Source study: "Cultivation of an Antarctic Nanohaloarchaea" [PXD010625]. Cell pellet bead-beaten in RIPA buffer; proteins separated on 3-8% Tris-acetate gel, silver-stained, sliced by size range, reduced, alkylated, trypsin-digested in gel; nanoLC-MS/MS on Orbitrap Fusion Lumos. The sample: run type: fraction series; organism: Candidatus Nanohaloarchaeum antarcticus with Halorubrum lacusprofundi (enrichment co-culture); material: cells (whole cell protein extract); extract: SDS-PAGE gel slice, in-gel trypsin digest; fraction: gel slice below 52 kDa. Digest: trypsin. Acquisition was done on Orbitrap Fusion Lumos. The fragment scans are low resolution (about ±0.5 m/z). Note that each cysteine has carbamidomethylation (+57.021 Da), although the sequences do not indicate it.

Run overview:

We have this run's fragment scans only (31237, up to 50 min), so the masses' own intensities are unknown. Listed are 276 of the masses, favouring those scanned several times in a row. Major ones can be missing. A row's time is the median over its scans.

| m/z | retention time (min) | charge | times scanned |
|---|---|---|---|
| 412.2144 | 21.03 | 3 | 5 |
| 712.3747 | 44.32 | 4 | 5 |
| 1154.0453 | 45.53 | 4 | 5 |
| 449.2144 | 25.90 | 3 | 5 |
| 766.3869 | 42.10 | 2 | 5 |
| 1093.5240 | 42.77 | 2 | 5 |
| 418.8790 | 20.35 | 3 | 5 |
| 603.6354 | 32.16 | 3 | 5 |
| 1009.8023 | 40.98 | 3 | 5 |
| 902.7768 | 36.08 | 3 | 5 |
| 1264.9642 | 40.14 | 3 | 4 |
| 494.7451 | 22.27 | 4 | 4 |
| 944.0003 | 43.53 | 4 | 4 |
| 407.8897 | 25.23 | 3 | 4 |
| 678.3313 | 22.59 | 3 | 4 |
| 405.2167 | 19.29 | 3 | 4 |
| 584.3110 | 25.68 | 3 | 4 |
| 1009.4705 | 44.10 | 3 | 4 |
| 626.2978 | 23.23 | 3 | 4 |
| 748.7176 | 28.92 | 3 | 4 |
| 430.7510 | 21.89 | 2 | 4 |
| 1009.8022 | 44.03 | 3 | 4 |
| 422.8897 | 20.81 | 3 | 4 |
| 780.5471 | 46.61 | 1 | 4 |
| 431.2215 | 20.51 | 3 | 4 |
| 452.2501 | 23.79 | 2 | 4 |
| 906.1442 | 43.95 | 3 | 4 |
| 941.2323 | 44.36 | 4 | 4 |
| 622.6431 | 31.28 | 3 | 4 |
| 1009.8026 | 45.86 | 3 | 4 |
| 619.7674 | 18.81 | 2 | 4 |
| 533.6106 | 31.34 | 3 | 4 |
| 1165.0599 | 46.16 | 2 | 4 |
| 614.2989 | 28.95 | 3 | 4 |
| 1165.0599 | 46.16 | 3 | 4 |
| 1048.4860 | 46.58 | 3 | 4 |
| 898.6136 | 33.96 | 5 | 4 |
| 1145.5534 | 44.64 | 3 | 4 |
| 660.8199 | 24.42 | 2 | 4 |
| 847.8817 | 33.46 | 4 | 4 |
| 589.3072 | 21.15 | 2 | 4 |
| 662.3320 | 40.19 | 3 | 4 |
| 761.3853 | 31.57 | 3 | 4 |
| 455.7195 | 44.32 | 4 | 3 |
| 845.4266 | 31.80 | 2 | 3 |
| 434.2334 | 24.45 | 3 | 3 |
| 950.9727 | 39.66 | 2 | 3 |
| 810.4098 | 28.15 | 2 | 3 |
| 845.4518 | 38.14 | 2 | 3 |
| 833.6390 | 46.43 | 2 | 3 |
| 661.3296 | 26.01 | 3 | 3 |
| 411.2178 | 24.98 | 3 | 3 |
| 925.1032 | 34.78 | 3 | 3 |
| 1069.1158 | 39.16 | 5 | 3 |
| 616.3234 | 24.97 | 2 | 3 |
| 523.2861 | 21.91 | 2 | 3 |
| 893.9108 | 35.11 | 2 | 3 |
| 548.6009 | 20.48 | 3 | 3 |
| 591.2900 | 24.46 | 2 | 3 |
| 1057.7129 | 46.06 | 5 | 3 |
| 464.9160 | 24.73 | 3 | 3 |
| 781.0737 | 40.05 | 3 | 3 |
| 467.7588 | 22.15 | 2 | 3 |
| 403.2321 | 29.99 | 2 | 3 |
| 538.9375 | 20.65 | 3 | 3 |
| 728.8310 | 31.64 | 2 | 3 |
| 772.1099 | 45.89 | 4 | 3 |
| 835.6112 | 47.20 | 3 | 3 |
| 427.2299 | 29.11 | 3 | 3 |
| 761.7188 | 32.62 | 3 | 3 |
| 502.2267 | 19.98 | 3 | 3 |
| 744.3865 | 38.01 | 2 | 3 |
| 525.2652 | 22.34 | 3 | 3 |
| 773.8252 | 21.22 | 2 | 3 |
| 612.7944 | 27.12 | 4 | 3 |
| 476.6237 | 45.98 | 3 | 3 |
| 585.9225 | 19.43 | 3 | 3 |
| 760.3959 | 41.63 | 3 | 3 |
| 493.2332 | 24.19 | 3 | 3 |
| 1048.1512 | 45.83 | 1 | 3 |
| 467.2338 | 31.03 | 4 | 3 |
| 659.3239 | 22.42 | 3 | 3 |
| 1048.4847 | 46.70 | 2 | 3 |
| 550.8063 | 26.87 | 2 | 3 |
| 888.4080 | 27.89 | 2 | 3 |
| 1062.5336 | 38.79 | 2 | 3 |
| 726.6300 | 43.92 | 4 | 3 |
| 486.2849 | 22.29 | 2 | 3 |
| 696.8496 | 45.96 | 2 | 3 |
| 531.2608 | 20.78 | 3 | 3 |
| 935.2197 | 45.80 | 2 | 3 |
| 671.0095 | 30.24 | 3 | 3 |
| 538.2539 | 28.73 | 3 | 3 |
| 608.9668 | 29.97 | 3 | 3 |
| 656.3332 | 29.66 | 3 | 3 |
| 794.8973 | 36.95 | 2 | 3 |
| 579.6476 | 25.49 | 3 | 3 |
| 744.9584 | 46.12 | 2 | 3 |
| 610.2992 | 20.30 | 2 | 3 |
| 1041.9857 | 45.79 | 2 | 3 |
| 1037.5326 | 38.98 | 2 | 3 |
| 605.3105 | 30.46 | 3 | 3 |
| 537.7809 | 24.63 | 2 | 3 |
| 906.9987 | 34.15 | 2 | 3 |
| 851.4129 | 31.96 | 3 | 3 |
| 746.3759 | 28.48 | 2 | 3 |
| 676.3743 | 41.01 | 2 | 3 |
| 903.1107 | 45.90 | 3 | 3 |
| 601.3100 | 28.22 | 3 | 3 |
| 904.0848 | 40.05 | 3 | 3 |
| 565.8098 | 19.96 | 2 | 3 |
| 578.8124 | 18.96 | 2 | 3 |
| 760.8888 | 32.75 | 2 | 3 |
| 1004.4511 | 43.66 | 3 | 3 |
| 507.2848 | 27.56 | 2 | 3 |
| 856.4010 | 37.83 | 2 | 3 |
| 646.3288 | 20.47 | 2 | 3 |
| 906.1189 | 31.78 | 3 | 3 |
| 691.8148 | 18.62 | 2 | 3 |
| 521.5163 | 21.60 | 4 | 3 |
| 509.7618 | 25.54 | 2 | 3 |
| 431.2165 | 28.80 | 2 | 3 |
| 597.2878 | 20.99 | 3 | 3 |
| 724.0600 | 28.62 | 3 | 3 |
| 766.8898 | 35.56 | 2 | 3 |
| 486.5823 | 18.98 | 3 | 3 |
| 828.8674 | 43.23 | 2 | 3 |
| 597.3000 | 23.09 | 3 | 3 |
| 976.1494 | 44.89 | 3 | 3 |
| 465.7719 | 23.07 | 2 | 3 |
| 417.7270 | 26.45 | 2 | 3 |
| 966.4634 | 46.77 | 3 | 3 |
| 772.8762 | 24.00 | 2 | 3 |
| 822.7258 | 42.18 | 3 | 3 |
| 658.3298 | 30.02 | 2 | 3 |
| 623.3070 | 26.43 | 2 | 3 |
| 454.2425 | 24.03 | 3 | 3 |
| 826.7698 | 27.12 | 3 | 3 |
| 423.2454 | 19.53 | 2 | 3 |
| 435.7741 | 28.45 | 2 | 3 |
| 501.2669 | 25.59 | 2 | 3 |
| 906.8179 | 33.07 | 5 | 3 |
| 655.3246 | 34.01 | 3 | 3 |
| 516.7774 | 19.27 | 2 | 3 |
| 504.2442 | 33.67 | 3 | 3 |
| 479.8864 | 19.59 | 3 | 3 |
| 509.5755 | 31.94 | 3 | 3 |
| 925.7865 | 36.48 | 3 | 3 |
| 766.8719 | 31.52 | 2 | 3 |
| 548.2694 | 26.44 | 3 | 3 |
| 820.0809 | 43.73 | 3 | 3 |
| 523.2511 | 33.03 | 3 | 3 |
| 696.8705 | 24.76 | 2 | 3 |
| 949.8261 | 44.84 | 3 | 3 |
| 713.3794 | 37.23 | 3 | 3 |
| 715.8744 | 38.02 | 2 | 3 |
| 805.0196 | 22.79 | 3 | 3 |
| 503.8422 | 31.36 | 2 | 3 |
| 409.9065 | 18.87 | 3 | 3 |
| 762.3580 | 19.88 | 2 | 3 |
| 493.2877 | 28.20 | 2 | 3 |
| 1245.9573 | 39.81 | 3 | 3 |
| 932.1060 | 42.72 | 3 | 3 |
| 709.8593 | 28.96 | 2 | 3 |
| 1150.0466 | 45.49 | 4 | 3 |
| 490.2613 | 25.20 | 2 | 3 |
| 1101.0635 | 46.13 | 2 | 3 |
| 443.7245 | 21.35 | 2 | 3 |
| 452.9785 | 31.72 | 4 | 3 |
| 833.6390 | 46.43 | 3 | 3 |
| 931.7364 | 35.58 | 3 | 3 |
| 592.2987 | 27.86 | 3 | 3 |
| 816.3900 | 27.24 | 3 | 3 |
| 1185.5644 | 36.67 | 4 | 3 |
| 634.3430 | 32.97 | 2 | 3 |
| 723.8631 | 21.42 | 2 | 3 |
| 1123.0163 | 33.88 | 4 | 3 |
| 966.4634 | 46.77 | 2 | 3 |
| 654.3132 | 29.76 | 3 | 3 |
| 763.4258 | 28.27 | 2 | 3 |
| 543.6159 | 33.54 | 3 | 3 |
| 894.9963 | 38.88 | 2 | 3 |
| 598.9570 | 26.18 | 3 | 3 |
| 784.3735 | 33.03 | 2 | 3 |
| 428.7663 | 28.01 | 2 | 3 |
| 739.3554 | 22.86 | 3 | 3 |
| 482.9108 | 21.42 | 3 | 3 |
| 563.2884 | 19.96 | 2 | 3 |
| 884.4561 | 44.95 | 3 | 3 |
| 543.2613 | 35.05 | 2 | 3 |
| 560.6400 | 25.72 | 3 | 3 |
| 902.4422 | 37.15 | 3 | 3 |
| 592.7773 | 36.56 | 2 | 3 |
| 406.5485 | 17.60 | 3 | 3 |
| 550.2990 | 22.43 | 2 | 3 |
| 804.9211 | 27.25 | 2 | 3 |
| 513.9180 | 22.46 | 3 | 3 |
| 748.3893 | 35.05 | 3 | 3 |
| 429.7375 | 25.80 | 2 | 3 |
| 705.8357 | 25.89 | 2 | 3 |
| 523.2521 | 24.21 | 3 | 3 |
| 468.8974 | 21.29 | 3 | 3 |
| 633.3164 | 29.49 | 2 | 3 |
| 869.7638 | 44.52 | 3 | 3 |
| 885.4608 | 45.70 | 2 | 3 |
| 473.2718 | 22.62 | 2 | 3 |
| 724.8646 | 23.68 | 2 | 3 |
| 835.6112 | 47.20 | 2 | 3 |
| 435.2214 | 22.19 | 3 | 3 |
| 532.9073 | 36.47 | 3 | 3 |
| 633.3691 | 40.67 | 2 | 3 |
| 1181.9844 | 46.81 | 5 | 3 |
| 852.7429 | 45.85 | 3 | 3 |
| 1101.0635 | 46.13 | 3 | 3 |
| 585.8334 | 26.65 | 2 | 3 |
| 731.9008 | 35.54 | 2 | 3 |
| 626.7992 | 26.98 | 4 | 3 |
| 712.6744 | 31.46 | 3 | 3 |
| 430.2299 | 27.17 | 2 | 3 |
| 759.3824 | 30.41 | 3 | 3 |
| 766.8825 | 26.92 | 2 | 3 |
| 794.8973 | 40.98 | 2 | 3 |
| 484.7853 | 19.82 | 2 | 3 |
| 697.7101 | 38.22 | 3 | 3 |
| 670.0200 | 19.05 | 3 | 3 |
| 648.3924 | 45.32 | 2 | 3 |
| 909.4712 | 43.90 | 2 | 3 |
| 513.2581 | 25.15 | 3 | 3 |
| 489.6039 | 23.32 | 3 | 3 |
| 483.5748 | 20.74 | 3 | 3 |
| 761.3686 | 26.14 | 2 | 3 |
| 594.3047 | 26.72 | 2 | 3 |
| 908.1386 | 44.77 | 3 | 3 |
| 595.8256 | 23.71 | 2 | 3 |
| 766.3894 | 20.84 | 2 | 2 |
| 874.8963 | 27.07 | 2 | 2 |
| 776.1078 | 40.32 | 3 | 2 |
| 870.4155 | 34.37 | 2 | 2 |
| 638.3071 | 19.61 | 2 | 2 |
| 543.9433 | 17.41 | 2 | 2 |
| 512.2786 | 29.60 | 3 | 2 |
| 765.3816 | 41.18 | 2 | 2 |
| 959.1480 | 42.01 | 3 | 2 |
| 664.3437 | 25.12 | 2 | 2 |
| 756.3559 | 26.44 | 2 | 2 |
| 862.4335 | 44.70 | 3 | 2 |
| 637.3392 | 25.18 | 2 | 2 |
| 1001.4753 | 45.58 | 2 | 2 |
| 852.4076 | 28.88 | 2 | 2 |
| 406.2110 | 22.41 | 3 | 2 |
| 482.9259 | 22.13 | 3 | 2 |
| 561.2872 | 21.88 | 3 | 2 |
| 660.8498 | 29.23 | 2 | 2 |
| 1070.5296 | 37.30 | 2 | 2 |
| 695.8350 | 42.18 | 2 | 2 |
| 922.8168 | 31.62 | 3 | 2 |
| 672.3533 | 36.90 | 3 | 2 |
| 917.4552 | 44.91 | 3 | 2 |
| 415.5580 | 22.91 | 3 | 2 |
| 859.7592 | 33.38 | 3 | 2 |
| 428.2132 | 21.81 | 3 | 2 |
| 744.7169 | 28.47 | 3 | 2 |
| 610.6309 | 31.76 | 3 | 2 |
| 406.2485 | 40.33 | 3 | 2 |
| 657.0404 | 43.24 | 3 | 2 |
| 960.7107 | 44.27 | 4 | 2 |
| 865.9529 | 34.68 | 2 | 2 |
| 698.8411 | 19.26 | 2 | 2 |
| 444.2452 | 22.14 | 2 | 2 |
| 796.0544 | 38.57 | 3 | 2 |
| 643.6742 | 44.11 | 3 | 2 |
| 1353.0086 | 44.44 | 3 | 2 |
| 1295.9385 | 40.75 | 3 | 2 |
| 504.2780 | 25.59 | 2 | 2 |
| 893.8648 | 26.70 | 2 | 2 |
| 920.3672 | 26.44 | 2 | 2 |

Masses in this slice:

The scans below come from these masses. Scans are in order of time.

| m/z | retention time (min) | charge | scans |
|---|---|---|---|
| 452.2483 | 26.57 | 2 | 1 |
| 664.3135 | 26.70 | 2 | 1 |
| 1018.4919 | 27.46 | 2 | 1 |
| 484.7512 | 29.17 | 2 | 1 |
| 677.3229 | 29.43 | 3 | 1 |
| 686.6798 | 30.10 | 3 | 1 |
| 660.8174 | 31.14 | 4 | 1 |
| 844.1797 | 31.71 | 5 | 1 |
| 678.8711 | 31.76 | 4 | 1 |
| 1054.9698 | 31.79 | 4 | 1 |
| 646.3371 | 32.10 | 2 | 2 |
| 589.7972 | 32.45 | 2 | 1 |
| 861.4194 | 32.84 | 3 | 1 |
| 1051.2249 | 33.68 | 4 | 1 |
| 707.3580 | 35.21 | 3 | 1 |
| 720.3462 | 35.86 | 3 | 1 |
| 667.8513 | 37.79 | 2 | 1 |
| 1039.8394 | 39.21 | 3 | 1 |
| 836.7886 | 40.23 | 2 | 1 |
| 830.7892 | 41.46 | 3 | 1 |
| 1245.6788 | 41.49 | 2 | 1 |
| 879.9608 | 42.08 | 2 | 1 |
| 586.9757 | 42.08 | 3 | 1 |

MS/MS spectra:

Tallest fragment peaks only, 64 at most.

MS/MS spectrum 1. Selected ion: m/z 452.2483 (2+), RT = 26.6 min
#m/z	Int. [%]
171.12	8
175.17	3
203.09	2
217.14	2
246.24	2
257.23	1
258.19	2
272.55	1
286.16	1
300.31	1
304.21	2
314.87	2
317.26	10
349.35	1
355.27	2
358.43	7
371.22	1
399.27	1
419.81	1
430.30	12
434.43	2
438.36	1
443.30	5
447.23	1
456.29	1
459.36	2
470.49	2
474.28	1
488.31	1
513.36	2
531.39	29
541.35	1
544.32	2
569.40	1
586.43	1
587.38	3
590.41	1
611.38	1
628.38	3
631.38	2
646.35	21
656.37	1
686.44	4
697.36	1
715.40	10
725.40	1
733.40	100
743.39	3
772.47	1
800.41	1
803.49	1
Fragment assignments: 175.17 -> y1, 246.24 -> y2, 317.26 -> y3, 430.30 -> y4, 531.39 -> y5, 646.35 -> y6, 733.40 -> y7, 171.12 -> b2, 258.19 -> b3, 587.38 -> b6, 628.38 -> y6-H2O, 715.40 -> y7-H2O, 358.43 -> y7-H2O 2+, 443.30 -> precursor-H2O 2+
Leading candidate: GLSDTLAAR (very high)

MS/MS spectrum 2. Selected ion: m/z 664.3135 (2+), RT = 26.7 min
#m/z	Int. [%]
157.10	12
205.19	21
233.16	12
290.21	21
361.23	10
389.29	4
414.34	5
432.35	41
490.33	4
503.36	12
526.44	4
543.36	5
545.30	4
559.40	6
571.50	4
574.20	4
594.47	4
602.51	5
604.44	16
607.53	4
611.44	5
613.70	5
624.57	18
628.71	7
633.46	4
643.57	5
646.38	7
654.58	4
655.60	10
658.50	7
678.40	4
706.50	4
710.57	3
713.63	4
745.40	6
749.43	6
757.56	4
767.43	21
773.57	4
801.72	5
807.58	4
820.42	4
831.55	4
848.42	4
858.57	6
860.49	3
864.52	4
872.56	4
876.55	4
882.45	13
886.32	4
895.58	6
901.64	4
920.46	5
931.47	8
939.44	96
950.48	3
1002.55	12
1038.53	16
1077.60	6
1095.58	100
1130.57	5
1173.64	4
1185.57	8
Fragment assignments: 432.35 -> y4, 503.36 -> y5, 604.44 -> y6, 767.43 -> y7, 882.45 -> y8, 939.44 -> y9, 1038.53 -> y10, 1095.58 -> y11, 233.16 -> b2, 290.21 -> b3, 389.29 -> b4, 414.34 -> y4-H2O, 749.43 -> y7-H2O, 864.52 -> y8-H2O, 1077.60 -> y11-H2O, 543.36 -> b6-H2O, 205.19 -> a2, 361.23 -> a4, 655.60 -> precursor-H2O 2+
Leading candidate: TMGVGDYTAPSTK (very high)

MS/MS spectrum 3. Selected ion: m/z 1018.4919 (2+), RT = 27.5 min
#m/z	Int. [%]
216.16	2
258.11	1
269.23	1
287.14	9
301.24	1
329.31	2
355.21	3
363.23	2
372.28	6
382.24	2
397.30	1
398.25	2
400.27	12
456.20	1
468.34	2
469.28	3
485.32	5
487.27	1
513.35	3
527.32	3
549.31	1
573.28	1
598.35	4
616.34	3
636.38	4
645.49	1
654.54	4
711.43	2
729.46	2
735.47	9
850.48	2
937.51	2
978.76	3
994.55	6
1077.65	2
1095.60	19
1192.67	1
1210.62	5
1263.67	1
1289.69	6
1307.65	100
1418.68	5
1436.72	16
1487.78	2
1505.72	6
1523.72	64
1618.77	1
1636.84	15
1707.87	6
Fragment assignments: 363.23 -> y3, 549.31 -> y5, 636.38 -> y6, 735.47 -> y7, 850.48 -> y8, 937.51 -> y9, 994.55 -> y10, 1095.60 -> y11, 1210.62 -> y12, 1307.65 -> y13, 654.54 -> y13 2+, 1436.72 -> y14, 1523.72 -> y15, 1636.84 -> y16, 1707.87 -> y17, 329.31 -> b4, 400.27 -> b5, 513.35 -> b6, 729.46 -> b8, 1487.78 -> b16, 1289.69 -> y13-H2O, 1418.68 -> y14-H2O, 1505.72 -> y15-H2O, 1618.77 -> y16-H2O, 382.24 -> b5-H2O, 711.43 -> b8-H2O, 372.28 -> a5, 485.32 -> a6
Leading candidate: ISGAAISEPDTGSDVSSVSTR (very high)

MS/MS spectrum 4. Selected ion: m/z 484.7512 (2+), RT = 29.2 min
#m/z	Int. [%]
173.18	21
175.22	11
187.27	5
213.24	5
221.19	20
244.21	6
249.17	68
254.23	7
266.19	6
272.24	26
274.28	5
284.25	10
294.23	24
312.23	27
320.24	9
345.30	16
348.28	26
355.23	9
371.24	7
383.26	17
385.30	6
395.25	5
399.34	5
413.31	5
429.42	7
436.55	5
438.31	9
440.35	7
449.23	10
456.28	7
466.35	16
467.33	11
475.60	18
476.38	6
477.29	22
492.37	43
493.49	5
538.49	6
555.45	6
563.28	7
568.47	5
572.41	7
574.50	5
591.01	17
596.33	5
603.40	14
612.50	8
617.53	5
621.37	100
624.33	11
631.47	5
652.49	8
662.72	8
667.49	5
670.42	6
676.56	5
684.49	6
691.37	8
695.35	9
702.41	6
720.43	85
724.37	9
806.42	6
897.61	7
Fragment assignments: 175.22 -> y1, 274.28 -> y2, 345.30 -> y3, 492.37 -> y4, 621.37 -> y5, 720.43 -> y6, 429.42 -> y7 2+, 249.17 -> b2, 348.28 -> b3, 477.29 -> b4, 624.33 -> b5, 695.35 -> b6, 603.40 -> y5-H2O, 702.41 -> y6-H2O, 221.19 -> a2, 320.24 -> a3, 449.23 -> a4, 596.33 -> a5, 493.49 -> y4 13C
Leading candidate: (pyro)-QHVEFAVR (very high)

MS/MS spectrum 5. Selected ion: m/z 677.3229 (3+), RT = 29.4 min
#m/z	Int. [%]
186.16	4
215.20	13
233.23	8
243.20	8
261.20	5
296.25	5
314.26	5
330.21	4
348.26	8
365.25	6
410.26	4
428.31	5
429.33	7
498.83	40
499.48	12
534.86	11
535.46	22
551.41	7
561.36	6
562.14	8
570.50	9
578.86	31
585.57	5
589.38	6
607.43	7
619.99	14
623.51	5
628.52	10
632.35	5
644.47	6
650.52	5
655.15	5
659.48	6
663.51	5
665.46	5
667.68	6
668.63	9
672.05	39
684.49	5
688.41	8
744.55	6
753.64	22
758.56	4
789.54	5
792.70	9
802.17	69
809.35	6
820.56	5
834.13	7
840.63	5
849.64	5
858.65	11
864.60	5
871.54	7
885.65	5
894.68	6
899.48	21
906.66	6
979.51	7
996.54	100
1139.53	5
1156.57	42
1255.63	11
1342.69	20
Fragment assignments: 551.41 -> y5, 899.48 -> y8, 996.54 -> y9, 498.83 -> y9 2+, 1156.57 -> y10, 578.86 -> y10 2+, 1255.63 -> y11, 628.52 -> y11 2+, 753.64 -> y13 2+, 802.17 -> y14 2+, 858.65 -> y15 2+, 894.68 -> y16 2+, 243.20 -> b2, 314.26 -> b3, 428.31 -> b4, 330.21 -> y3-NH3, 979.51 -> y9-NH3, 1139.53 -> y10-NH3, 296.25 -> b3-H2O, 410.26 -> b4-H2O, 215.20 -> a2, 672.05 -> y12 2+ or b12 2+, 1342.69 -> y12 or b12
Leading candidate: ELANPYSVCPPNHGFTAR (very high)

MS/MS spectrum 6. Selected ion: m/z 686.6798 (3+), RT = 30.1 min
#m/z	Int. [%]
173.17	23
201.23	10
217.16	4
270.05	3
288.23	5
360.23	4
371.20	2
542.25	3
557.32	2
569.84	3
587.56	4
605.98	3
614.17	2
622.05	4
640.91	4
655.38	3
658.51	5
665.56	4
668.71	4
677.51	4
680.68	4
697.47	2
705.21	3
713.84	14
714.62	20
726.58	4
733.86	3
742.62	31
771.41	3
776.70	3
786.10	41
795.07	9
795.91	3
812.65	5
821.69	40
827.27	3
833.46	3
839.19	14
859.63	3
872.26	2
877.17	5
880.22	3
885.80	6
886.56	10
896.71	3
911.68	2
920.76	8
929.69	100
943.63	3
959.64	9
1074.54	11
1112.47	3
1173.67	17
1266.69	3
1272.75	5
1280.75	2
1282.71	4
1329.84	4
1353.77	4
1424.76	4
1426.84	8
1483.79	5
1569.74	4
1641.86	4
Fragment assignments: 360.23 -> y4, 658.51 -> y7, 959.64 -> y9, 1074.54 -> y10, 1173.67 -> y11, 587.56 -> y11 2+, 1272.75 -> y12, 1329.84 -> y13, 665.56 -> y13 2+, 1426.84 -> y14, 713.84 -> y14 2+, 1483.79 -> y15, 742.62 -> y15 2+, 786.10 -> y16 2+, 1641.86 -> y17, 821.69 -> y17 2+, 929.69 -> y19 2+, 201.23 -> b2, 288.23 -> b3, 557.32 -> b6-H2O, 173.17 -> a2
Leading candidate: TVSEASGPGVVDWDRAAAAAK (very high)

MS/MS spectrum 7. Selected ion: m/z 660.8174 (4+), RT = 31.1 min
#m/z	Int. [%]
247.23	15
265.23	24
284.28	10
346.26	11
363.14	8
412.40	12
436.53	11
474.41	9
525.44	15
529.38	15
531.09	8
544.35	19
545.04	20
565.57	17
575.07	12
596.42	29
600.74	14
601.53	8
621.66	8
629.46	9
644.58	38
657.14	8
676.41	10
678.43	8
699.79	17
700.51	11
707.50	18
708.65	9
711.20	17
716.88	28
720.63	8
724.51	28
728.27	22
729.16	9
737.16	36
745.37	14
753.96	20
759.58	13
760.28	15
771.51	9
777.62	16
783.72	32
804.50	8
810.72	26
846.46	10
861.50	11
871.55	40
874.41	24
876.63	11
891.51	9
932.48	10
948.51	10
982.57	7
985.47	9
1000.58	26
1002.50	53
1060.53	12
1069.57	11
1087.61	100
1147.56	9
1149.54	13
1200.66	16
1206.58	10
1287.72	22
Fragment assignments: 284.28 -> y2, 412.40 -> y3, 525.44 -> y4, 596.42 -> y5, 724.51 -> y6, 363.14 -> y6 2+, 871.55 -> y7, 436.53 -> y7 2+, 1000.58 -> y8, 1087.61 -> y9, 544.35 -> y9 2+, 1200.66 -> y10, 1287.72 -> y11, 644.58 -> y11 2+, 737.16 -> y13 2+, 810.72 -> y14 2+, 720.63 -> b12 2+, 982.57 -> y8-H2O, 1069.57 -> y9-H2O, 346.26 -> b3-H2O, 745.37 -> b6-H2O, 1002.50 -> b8-H2O, 1149.54 -> b9-H2O, 1206.58 -> b10-H2O, 265.23 -> a2, 874.41 -> b7-H2O or y15 2+
Leading candidate: EYAQDREQFGQSISEFQAIQHK as its M+1 isotope (very high)

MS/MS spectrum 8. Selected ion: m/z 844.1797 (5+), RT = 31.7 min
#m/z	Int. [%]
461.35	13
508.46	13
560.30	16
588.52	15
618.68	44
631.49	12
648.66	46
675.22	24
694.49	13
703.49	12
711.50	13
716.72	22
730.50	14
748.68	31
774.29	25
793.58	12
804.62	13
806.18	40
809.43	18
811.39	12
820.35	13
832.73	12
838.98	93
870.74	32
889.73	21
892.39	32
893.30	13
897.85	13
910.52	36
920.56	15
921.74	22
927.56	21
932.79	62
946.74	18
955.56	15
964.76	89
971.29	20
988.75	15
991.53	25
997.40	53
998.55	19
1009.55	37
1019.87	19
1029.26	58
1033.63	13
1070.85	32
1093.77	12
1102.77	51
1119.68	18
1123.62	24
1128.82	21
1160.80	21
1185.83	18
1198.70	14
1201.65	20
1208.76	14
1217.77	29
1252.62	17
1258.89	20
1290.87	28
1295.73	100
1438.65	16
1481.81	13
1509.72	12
Fragment assignments: 508.46 -> y4, 618.68 -> y11 2+, 675.22 -> y12 2+, 748.68 -> y13 2+, 870.74 -> y15 2+, 964.76 -> y17 2+, 1029.26 -> y18 2+, 1102.77 -> y19 2+, 1290.87 -> y22 2+, 694.49 -> b6, 809.43 -> b7, 910.52 -> b8, 1009.55 -> b9, 1123.62 -> b10, 1252.62 -> b11, 1438.65 -> b13, 1509.72 -> b14, 1093.77 -> y19-H2O 2+, 991.53 -> b9-H2O
Leading candidate: VVDEHNDTVNEGEAQFNDFESTEDM(ox)LGSARENIPVHR (very high)

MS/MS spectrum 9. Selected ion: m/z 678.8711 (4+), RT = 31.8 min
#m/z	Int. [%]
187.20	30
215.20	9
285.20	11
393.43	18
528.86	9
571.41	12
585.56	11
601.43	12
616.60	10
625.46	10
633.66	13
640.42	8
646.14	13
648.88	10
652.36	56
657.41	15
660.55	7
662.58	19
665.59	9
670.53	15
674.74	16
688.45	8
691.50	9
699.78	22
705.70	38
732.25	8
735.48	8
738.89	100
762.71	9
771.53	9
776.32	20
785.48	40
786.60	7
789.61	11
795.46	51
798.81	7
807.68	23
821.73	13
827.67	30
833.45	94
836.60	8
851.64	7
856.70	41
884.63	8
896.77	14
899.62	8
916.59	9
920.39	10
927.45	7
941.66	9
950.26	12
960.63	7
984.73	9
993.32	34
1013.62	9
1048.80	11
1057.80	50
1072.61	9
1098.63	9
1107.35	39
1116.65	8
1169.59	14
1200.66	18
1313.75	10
Fragment assignments: 771.53 -> y6, 884.63 -> y7, 1072.61 -> y9, 1200.66 -> y11, 1313.75 -> y12, 657.41 -> y12 2+, 738.89 -> y13 2+, 807.68 -> y14 2+, 856.70 -> y15 2+, 633.66 -> y17 3+, 993.32 -> y18 2+, 662.58 -> y18 3+, 1057.80 -> y19 2+, 705.70 -> y19 3+, 1107.35 -> y20 2+, 795.46 -> y22 3+, 833.45 -> y23 3+, 215.20 -> b2, 1098.63 -> b11, 732.25 -> b21 3+, 187.20 -> a2
Leading candidate: TLNGLVESGKVHYLGASTLRPNAWK as its M+1 isotope (very high)

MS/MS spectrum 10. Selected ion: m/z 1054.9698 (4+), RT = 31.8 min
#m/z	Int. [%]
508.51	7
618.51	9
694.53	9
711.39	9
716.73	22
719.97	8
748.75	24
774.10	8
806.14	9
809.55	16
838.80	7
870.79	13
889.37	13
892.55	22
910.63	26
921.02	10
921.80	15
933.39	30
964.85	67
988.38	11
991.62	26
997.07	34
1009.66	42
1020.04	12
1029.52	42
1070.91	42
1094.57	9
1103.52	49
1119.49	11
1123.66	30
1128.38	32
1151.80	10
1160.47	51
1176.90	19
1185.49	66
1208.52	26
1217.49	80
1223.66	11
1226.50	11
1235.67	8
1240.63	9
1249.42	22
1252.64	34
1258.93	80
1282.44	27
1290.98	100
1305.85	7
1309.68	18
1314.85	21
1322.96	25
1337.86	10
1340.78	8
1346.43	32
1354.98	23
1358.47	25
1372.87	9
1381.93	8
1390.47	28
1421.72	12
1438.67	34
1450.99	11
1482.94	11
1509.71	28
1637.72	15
The same neutral mass as scan 8, in a different charge state and at about the same time. The peaks in common include scan 8's b11, b13, b14, y4, y13 2+, y15 2+, y17 2+ and y22 2+.
Fragment assignments: 508.51 -> y4, 748.75 -> y13 2+, 870.79 -> y15 2+, 921.02 -> y16 2+, 964.85 -> y17 2+, 1160.47 -> y20 2+, 774.10 -> y20 3+, 1217.49 -> y21 2+, 1290.98 -> y22 2+, 1354.98 -> y23 2+, 1390.47 -> y24 2+, 1103.52 -> y29 3+, 694.53 -> b6, 809.55 -> b7, 910.63 -> b8, 1009.66 -> b9, 1123.66 -> b10, 1252.64 -> b11, 1309.68 -> b12, 1438.67 -> b13, 719.97 -> b13 2+, 1509.71 -> b14, 1637.72 -> b15, 892.55 -> b8-H2O, 991.62 -> b9-H2O, 1421.72 -> b13-NH3, 806.14 -> y14 2+ or y21-H2O 3+
Leading candidate: VVDEHNDTVNEGEAQFNDFESTEDM(ox)LGSARENIPVHR (very high)

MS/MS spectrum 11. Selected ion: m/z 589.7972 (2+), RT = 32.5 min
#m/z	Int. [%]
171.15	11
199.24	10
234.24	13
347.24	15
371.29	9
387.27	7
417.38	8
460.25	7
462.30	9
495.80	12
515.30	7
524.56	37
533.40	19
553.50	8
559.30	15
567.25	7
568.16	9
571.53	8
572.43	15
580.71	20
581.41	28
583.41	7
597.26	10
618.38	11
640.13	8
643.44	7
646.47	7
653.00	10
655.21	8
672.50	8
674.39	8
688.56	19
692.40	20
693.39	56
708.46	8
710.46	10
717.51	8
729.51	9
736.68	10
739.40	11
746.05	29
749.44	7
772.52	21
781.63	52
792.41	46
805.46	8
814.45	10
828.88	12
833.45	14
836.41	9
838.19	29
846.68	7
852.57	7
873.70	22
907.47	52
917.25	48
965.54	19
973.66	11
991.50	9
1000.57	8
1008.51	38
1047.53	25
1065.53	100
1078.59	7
Fragment assignments: 234.24 -> y2, 347.24 -> y3, 693.39 -> y5, 792.41 -> y6, 907.47 -> y7, 1008.51 -> y8, 1065.53 -> y9, 171.15 -> b2, 387.27 -> b4, 646.47 -> b6, 515.30 -> y4-H2O, 991.50 -> y8-NH3, 1047.53 -> y9-H2O, 814.45 -> b7-H2O, 533.40 -> y4 or y9 2+, 580.71 -> precursor-H2O 2+
Leading candidate: LGTDVCWLSK (very high)

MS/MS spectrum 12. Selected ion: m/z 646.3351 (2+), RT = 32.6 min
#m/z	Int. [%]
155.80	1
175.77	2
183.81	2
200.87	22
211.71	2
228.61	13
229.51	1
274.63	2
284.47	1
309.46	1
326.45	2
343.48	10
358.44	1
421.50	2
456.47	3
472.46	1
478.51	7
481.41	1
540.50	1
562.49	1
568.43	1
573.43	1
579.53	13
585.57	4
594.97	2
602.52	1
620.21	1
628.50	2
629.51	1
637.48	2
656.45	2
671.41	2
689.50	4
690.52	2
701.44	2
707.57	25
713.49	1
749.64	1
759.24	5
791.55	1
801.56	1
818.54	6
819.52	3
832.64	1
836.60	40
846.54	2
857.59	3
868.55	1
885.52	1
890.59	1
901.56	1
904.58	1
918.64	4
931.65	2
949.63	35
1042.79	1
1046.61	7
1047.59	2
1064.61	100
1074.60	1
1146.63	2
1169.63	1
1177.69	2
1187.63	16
Fragment assignments: 478.51 -> y4, 579.53 -> y5, 707.57 -> y6, 836.60 -> y7, 949.63 -> y8, 1064.61 -> y9, 228.61 -> b2, 343.48 -> b3, 456.47 -> b4, 585.57 -> b5, 689.50 -> y6-H2O, 818.54 -> y7-H2O, 931.65 -> y8-H2O, 1046.61 -> y9-H2O, 326.45 -> b3-NH3, 637.48 -> precursor-H2O 2+, 1047.59 -> y9-H2O 13C
Leading candidate: NLDLEQTGFVR (very high)

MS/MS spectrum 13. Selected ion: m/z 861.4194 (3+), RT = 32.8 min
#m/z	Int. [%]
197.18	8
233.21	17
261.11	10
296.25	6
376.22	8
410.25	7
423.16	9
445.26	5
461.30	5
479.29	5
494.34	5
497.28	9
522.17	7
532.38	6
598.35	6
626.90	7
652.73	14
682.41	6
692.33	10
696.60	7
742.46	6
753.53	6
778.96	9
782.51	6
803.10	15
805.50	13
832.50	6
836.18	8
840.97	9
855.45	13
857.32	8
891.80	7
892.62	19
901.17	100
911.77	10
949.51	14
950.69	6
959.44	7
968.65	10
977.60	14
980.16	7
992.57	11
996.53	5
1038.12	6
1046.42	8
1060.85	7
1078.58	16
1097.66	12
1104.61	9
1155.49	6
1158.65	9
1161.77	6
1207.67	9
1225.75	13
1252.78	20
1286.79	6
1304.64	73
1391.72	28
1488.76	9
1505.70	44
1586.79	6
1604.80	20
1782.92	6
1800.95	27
Fragment assignments: 461.30 -> y4, 532.38 -> y5, 692.33 -> y6, 805.50 -> y7, 977.60 -> y9, 1078.58 -> y10, 1207.67 -> y11, 1304.64 -> y12, 652.73 -> y12 2+, 1391.72 -> y13, 696.60 -> y13 2+, 1505.70 -> y14, 753.53 -> y14 2+, 1604.80 -> y15, 803.10 -> y15 2+, 1800.95 -> y17, 901.17 -> y17 2+, 1060.85 -> y20 2+, 1161.77 -> y22 2+, 261.11 -> b2, 376.22 -> b3, 782.51 -> b7, 959.44 -> y9-H2O, 1488.76 -> y14-NH3, 1586.79 -> y15-H2O, 1782.92 -> y17-H2O, 445.26 -> b4-H2O, 233.21 -> a2, 598.35 -> a5, 855.45 -> precursor-H2O 3+
Leading candidate: FLDSYGVPVVNSPETGDICADKAK (very high)

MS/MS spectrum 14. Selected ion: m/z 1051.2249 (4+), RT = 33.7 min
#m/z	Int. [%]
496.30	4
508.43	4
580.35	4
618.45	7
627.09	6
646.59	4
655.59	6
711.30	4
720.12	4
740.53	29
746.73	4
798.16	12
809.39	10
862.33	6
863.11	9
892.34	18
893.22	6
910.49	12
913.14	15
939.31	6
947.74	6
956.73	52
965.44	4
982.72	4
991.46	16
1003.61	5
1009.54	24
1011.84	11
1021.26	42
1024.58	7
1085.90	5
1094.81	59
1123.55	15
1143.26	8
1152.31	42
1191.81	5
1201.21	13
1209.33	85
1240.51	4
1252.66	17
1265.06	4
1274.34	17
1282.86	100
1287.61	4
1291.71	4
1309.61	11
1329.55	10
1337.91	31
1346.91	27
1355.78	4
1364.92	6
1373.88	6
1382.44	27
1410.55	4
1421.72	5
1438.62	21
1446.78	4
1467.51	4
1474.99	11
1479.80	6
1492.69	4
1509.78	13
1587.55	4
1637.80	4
Fragment assignments: 508.43 -> y4, 618.45 -> y11 2+, 1479.80 -> y13, 740.53 -> y13 2+, 798.16 -> y14 2+, 913.14 -> y16 2+, 956.73 -> y17 2+, 1021.26 -> y18 2+, 1094.81 -> y19 2+, 1152.31 -> y20 2+, 1209.33 -> y21 2+, 1282.86 -> y22 2+, 1346.91 -> y23 2+, 1382.44 -> y24 2+, 1446.78 -> y25 2+, 580.35 -> b5, 809.39 -> b7, 910.49 -> b8, 1009.54 -> b9, 1123.55 -> b10, 1252.66 -> b11, 627.09 -> b11 2+, 1309.61 -> b12, 655.59 -> b12 2+, 1438.62 -> b13, 720.12 -> b13 2+, 1509.78 -> b14, 1637.80 -> b15, 1003.61 -> y8-NH3, 1337.91 -> y23-H2O 2+, 991.46 -> b9-H2O, 1421.72 -> b13-NH3, 1492.69 -> b14-NH3
Leading candidate: VVDEHNDTVNEGEAQFNDFESTEDMLGSARENIPVHR as its M+1 isotope (high)

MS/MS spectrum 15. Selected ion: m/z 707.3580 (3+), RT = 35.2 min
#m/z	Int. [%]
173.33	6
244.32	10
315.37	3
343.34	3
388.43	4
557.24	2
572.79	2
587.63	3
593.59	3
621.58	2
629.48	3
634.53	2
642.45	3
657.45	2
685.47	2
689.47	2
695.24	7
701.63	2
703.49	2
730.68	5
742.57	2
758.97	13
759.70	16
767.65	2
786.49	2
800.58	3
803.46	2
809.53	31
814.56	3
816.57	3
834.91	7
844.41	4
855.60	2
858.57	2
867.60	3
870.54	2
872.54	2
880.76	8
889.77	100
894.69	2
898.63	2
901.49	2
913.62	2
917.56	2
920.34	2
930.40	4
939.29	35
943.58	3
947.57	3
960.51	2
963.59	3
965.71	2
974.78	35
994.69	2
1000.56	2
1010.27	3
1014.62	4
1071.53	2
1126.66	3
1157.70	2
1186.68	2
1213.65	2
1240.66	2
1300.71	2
Fragment assignments: 388.43 -> y3, 703.49 -> y6, 629.48 -> y12 2+, 695.24 -> y13 2+, 730.68 -> y14 2+, 889.77 -> y17 2+, 593.59 -> y17 3+, 939.29 -> y18 2+, 974.78 -> y19 2+, 1010.27 -> y20 2+, 173.33 -> b2, 244.32 -> b3, 343.34 -> b4, 742.57 -> y7-H2O, 814.56 -> y8-NH3, 943.58 -> y9-NH3, 1014.62 -> y10-NH3, 315.37 -> a4, 758.97 -> y15 2+ or b16 2+, 809.53 -> y16 2+ or b17 2+
Leading candidate: TAAVCTGAMLLAEAGVTDGRR (very high)

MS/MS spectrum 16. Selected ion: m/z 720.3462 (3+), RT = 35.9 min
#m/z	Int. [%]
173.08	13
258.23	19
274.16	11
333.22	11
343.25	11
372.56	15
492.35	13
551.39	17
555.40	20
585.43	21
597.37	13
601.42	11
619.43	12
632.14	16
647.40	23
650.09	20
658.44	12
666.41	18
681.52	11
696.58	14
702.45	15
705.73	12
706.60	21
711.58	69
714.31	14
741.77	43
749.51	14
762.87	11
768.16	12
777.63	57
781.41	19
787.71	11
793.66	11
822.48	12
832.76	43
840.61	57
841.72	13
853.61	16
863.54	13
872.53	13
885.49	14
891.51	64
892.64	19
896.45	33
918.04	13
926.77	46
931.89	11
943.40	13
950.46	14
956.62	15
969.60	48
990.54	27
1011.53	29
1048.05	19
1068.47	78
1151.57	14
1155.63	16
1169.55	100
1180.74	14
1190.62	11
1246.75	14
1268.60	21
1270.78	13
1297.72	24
Fragment assignments: 333.22 -> y3, 551.39 -> y5, 666.41 -> y6, 781.41 -> y7, 896.45 -> y8, 1011.53 -> y9, 1068.47 -> y10, 1169.55 -> y11, 585.43 -> y11 2+, 1268.60 -> y12, 647.40 -> b5, 891.51 -> b7, 990.54 -> b8, 840.61 -> b15 2+, 1151.57 -> y11-H2O, 343.25 -> a3, 619.43 -> a5, 863.54 -> a7, 892.64 -> b7 13C
Leading candidate: LKEEFPFVTGDDDDAFSVK (very high)

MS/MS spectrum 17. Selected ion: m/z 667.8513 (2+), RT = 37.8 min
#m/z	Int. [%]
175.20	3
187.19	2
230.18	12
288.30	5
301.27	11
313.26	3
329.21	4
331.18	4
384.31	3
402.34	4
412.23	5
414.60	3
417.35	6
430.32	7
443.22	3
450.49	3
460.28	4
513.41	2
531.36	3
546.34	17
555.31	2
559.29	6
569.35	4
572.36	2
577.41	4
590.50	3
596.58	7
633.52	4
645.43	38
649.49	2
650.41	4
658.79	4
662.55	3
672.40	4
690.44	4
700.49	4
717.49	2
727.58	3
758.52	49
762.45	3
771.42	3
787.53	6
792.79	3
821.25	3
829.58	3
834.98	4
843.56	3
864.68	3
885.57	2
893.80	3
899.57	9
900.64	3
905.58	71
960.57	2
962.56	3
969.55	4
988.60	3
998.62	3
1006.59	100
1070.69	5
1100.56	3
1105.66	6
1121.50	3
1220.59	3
Fragment assignments: 175.20 -> y1, 288.30 -> y2, 417.35 -> y3, 546.34 -> y4, 645.43 -> y5, 758.52 -> y6, 905.58 -> y7, 1006.59 -> y8, 1105.66 -> y9, 230.18 -> b3, 329.21 -> b4, 430.32 -> b5, 577.41 -> b6, 690.44 -> b7, 988.60 -> y8-H2O, 412.23 -> b5-H2O, 559.29 -> b6-H2O, 672.40 -> b7-H2O, 771.42 -> b8-H2O, 301.27 -> a4, 402.34 -> a5
Leading candidate: GGDVTFLVEELR (very high)

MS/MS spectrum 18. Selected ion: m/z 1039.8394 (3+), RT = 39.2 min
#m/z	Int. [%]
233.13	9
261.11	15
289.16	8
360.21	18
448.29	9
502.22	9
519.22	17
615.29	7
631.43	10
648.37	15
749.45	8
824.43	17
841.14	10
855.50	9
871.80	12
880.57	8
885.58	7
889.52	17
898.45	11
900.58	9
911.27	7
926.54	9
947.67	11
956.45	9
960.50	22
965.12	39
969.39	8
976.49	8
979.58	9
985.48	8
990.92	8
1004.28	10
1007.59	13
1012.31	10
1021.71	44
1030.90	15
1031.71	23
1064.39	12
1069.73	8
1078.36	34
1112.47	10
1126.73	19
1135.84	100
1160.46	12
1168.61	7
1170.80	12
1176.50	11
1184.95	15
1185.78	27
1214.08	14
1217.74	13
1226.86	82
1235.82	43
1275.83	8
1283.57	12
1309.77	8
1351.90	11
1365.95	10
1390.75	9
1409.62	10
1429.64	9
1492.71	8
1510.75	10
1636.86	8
Fragment assignments: 289.16 -> y3, 648.37 -> y6, 749.45 -> y7, 979.58 -> y18 2+, 448.29 -> b4, 519.22 -> b5, 889.52 -> b8, 960.50 -> b9, 1160.46 -> b11, 1390.75 -> b13, 871.80 -> b16 2+, 900.58 -> b17 2+, 965.12 -> b18 2+, 1021.71 -> b19 2+, 1078.36 -> b20 2+, 1135.84 -> b21 2+, 1184.95 -> b22 2+, 1235.82 -> b23 2+, 824.43 -> b23 3+, 1365.95 -> b25 2+, 631.43 -> y6-NH3, 855.50 -> y16-H2O 2+, 1170.80 -> y22-H2O 2+, 360.21 -> b3-NH3, 502.22 -> b5-NH3, 615.29 -> b6-NH3, 1126.73 -> b21-H2O 2+, 1226.86 -> b23-H2O 2+
Leading candidate: DNFAALKEAAEETTNHGELLDVTPYVVGN (very high)

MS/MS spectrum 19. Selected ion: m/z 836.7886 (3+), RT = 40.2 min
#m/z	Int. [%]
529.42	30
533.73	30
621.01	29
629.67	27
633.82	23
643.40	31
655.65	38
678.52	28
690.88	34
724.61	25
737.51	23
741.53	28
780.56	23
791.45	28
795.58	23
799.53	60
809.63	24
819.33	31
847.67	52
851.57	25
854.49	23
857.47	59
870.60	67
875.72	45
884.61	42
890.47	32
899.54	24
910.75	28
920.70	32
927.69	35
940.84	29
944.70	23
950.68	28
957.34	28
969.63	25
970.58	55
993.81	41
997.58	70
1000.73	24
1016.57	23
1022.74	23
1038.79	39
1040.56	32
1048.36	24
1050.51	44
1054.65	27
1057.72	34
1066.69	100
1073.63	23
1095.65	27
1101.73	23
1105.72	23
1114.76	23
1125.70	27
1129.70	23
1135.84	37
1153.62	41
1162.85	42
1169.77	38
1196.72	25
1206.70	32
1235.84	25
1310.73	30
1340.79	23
Fragment assignments: 529.42 -> y5, 643.40 -> y6, 799.53 -> y8, 870.60 -> y9, 969.63 -> y10, 1066.69 -> y11, 1310.73 -> y13, 857.47 -> b8, 970.58 -> b9, 1196.72 -> b11, 819.33 -> b15 2+, 854.49 -> b16 2+
Leading candidate: AM(ox)LAEPEVLLLDEPVAGVNPTLAK as its M+2 isotope (high)

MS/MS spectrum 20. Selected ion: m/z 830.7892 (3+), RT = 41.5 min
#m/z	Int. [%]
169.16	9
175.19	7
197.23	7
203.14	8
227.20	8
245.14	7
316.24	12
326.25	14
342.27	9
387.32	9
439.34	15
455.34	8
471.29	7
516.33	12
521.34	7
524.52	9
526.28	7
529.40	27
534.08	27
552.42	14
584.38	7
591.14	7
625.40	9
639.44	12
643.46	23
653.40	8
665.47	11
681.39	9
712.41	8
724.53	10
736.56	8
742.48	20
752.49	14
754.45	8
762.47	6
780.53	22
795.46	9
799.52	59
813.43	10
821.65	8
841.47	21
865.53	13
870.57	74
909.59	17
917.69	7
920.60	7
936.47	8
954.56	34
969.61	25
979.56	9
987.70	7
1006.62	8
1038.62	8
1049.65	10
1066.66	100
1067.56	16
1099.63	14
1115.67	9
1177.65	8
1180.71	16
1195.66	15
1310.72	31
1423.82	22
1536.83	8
Fragment assignments: 529.40 -> y5, 643.46 -> y6, 742.48 -> y7, 799.52 -> y8, 870.57 -> y9, 969.61 -> y10, 1066.66 -> y11, 534.08 -> y11 2+, 1195.66 -> y12, 1310.72 -> y13, 1423.82 -> y14, 712.41 -> y14 2+, 1536.83 -> y15, 203.14 -> b2, 316.24 -> b3, 387.32 -> b4, 516.33 -> b5, 841.47 -> b8, 954.56 -> b9, 1180.71 -> b11, 625.40 -> y6-H2O, 724.53 -> y7-H2O, 1177.65 -> y12-H2O, 936.47 -> b9-H2O, 639.44 -> b12-H2O 2+, 752.49 -> b14-H2O 2+, 175.19 -> a2, 813.43 -> a8, 1049.65 -> b10-H2O or y11-NH3
Leading candidate: AMLAEPEVLLLDEPVAGVNPTLAK (very high)

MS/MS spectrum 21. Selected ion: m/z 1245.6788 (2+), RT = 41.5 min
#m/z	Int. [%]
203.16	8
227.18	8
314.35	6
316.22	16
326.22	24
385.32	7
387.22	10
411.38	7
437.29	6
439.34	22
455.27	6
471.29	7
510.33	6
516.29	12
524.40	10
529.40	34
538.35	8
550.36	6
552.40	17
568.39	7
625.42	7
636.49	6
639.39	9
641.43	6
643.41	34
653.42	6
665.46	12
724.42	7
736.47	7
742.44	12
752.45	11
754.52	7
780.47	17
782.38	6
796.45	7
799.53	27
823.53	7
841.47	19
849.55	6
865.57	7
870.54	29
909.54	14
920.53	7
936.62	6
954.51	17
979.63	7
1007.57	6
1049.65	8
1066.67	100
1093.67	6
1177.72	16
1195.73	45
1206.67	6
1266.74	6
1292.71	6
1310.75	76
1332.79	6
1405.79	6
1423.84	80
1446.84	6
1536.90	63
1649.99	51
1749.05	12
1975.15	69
The same neutral mass as scan 20, at another charge and at about the same time. Shared peaks include that scan's y6, y8, y9, y11, y12, y13, y14 and y15.
Fragment assignments: 529.40 -> y5, 643.41 -> y6, 799.53 -> y8, 870.54 -> y9, 1066.67 -> y11, 1195.73 -> y12, 1310.75 -> y13, 1423.84 -> y14, 1536.90 -> y15, 1649.99 -> y16, 1749.05 -> y17, 1975.15 -> y19, 203.16 -> b2, 316.22 -> b3, 387.22 -> b4, 516.29 -> b5, 841.47 -> b8, 954.51 -> b9, 314.35 -> y3-NH3, 625.42 -> y6-H2O, 1177.72 -> y12-H2O, 1292.71 -> y13-H2O, 1405.79 -> y14-H2O, 724.42 -> b7-H2O, 823.53 -> b8-H2O, 936.62 -> b9-H2O, 742.44 -> b7 or y7
Leading candidate: AMLAEPEVLLLDEPVAGVNPTLAK (very high)

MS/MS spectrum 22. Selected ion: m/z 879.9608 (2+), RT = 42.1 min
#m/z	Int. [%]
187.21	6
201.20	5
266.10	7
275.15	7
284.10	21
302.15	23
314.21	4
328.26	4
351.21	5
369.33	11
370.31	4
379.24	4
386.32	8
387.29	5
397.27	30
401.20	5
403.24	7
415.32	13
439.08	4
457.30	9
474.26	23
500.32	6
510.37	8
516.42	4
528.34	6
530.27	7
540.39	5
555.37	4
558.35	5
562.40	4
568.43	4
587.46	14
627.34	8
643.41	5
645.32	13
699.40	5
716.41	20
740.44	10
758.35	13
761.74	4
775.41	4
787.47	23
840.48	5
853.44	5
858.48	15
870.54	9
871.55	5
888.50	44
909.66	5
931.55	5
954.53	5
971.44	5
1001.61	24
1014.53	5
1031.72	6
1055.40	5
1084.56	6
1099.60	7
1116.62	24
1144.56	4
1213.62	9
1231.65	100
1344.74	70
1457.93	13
Fragment assignments: 275.15 -> y3, 403.24 -> y4, 474.26 -> y5, 587.46 -> y6, 716.41 -> y7, 787.47 -> y8, 888.50 -> y9, 1001.61 -> y10, 1116.62 -> y11, 1231.65 -> y12, 1344.74 -> y13, 1457.93 -> y14, 302.15 -> b3, 415.32 -> b4, 528.34 -> b5, 643.41 -> b6, 758.35 -> b7, 386.32 -> y4-NH3, 457.30 -> y5-NH3, 699.40 -> y7-NH3, 870.54 -> y9-H2O, 1099.60 -> y11-NH3, 1213.62 -> y12-H2O, 284.10 -> b3-H2O, 397.27 -> b4-H2O, 510.37 -> b5-H2O, 740.44 -> b7-H2O, 853.44 -> b8-H2O, 954.53 -> b9-H2O, 500.32 -> a5
Leading candidate: EATLIDDLTAEIAQGAK (very high)

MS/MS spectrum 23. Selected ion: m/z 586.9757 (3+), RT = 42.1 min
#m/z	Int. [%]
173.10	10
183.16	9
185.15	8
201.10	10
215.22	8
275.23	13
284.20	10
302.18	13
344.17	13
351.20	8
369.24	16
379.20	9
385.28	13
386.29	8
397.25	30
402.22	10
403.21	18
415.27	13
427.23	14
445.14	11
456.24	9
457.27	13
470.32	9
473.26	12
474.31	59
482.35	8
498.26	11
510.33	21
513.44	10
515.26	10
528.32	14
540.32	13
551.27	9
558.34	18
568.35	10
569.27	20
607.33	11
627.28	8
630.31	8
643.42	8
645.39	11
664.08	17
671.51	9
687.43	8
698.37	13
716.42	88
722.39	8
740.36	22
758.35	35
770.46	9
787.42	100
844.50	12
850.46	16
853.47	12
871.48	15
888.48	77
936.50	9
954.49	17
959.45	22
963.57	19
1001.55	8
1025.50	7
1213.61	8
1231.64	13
The same neutral mass as scan 22, in a different charge state and at about the same time. Recurring here: that scan's y3, y4, y5, y7, y8, y9, y10 and y12.
Fragment assignments: 275.23 -> y3, 403.21 -> y4, 474.31 -> y5, 716.42 -> y7, 787.42 -> y8, 888.48 -> y9, 1001.55 -> y10, 1231.64 -> y12, 201.10 -> b2, 302.18 -> b3, 415.27 -> b4, 528.32 -> b5, 758.35 -> b7, 871.48 -> b8, 456.24 -> y5-H2O, 457.27 -> y5-NH3, 698.37 -> y7-H2O, 770.46 -> y8-NH3, 1213.61 -> y12-H2O, 183.16 -> b2-H2O, 284.20 -> b3-H2O, 397.25 -> b4-H2O, 510.33 -> b5-H2O, 740.36 -> b7-H2O, 853.47 -> b8-H2O, 427.23 -> b8-H2O 2+, 954.49 -> b9-H2O, 1025.50 -> b10-H2O, 513.44 -> b10-H2O 2+, 173.10 -> a2, 385.28 -> y4-H2O or y8-H2O 2+
Leading candidate: EATLIDDLTAEIAQGAK (very high)

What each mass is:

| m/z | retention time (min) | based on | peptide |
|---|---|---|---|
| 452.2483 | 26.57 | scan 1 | GLSDTLAAR |
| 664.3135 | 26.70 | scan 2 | TMGVGDYTAPSTK |
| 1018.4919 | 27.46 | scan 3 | ISGAAISEPDTGSDVSSVSTR |
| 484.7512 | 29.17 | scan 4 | (pyro)-QHVEFAVR |
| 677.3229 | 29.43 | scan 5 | ELANPYSVCPPNHGFTAR |
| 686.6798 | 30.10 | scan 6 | TVSEASGPGVVDWDRAAAAAK |
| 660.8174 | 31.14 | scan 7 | EYAQDREQFGQSISEFQAIQHK as its M+1 isotope |
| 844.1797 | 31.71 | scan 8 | VVDEHNDTVNEGEAQFNDFESTEDM(ox)LGSARENIPVHR |
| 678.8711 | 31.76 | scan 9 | TLNGLVESGKVHYLGASTLRPNAWK as its M+1 isotope |
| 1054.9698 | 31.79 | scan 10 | VVDEHNDTVNEGEAQFNDFESTEDM(ox)LGSARENIPVHR |
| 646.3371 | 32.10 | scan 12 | NLDLEQTGFVR |
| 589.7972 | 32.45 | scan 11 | LGTDVCWLSK |
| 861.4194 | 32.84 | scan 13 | FLDSYGVPVVNSPETGDICADKAK |
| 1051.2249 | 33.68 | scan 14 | VVDEHNDTVNEGEAQFNDFESTEDMLGSARENIPVHR as its M+1 isotope |
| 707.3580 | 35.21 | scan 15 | TAAVCTGAMLLAEAGVTDGRR |
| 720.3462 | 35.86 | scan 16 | LKEEFPFVTGDDDDAFSVK |
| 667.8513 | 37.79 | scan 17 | GGDVTFLVEELR |
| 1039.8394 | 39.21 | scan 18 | DNFAALKEAAEETTNHGELLDVTPYVVGN |
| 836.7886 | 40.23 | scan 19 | AM(ox)LAEPEVLLLDEPVAGVNPTLAK as its M+2 isotope |
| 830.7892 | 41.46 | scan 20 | AMLAEPEVLLLDEPVAGVNPTLAK |
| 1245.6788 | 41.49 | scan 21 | AMLAEPEVLLLDEPVAGVNPTLAK |
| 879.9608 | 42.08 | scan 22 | EATLIDDLTAEIAQGAK |
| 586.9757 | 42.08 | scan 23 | EATLIDDLTAEIAQGAK |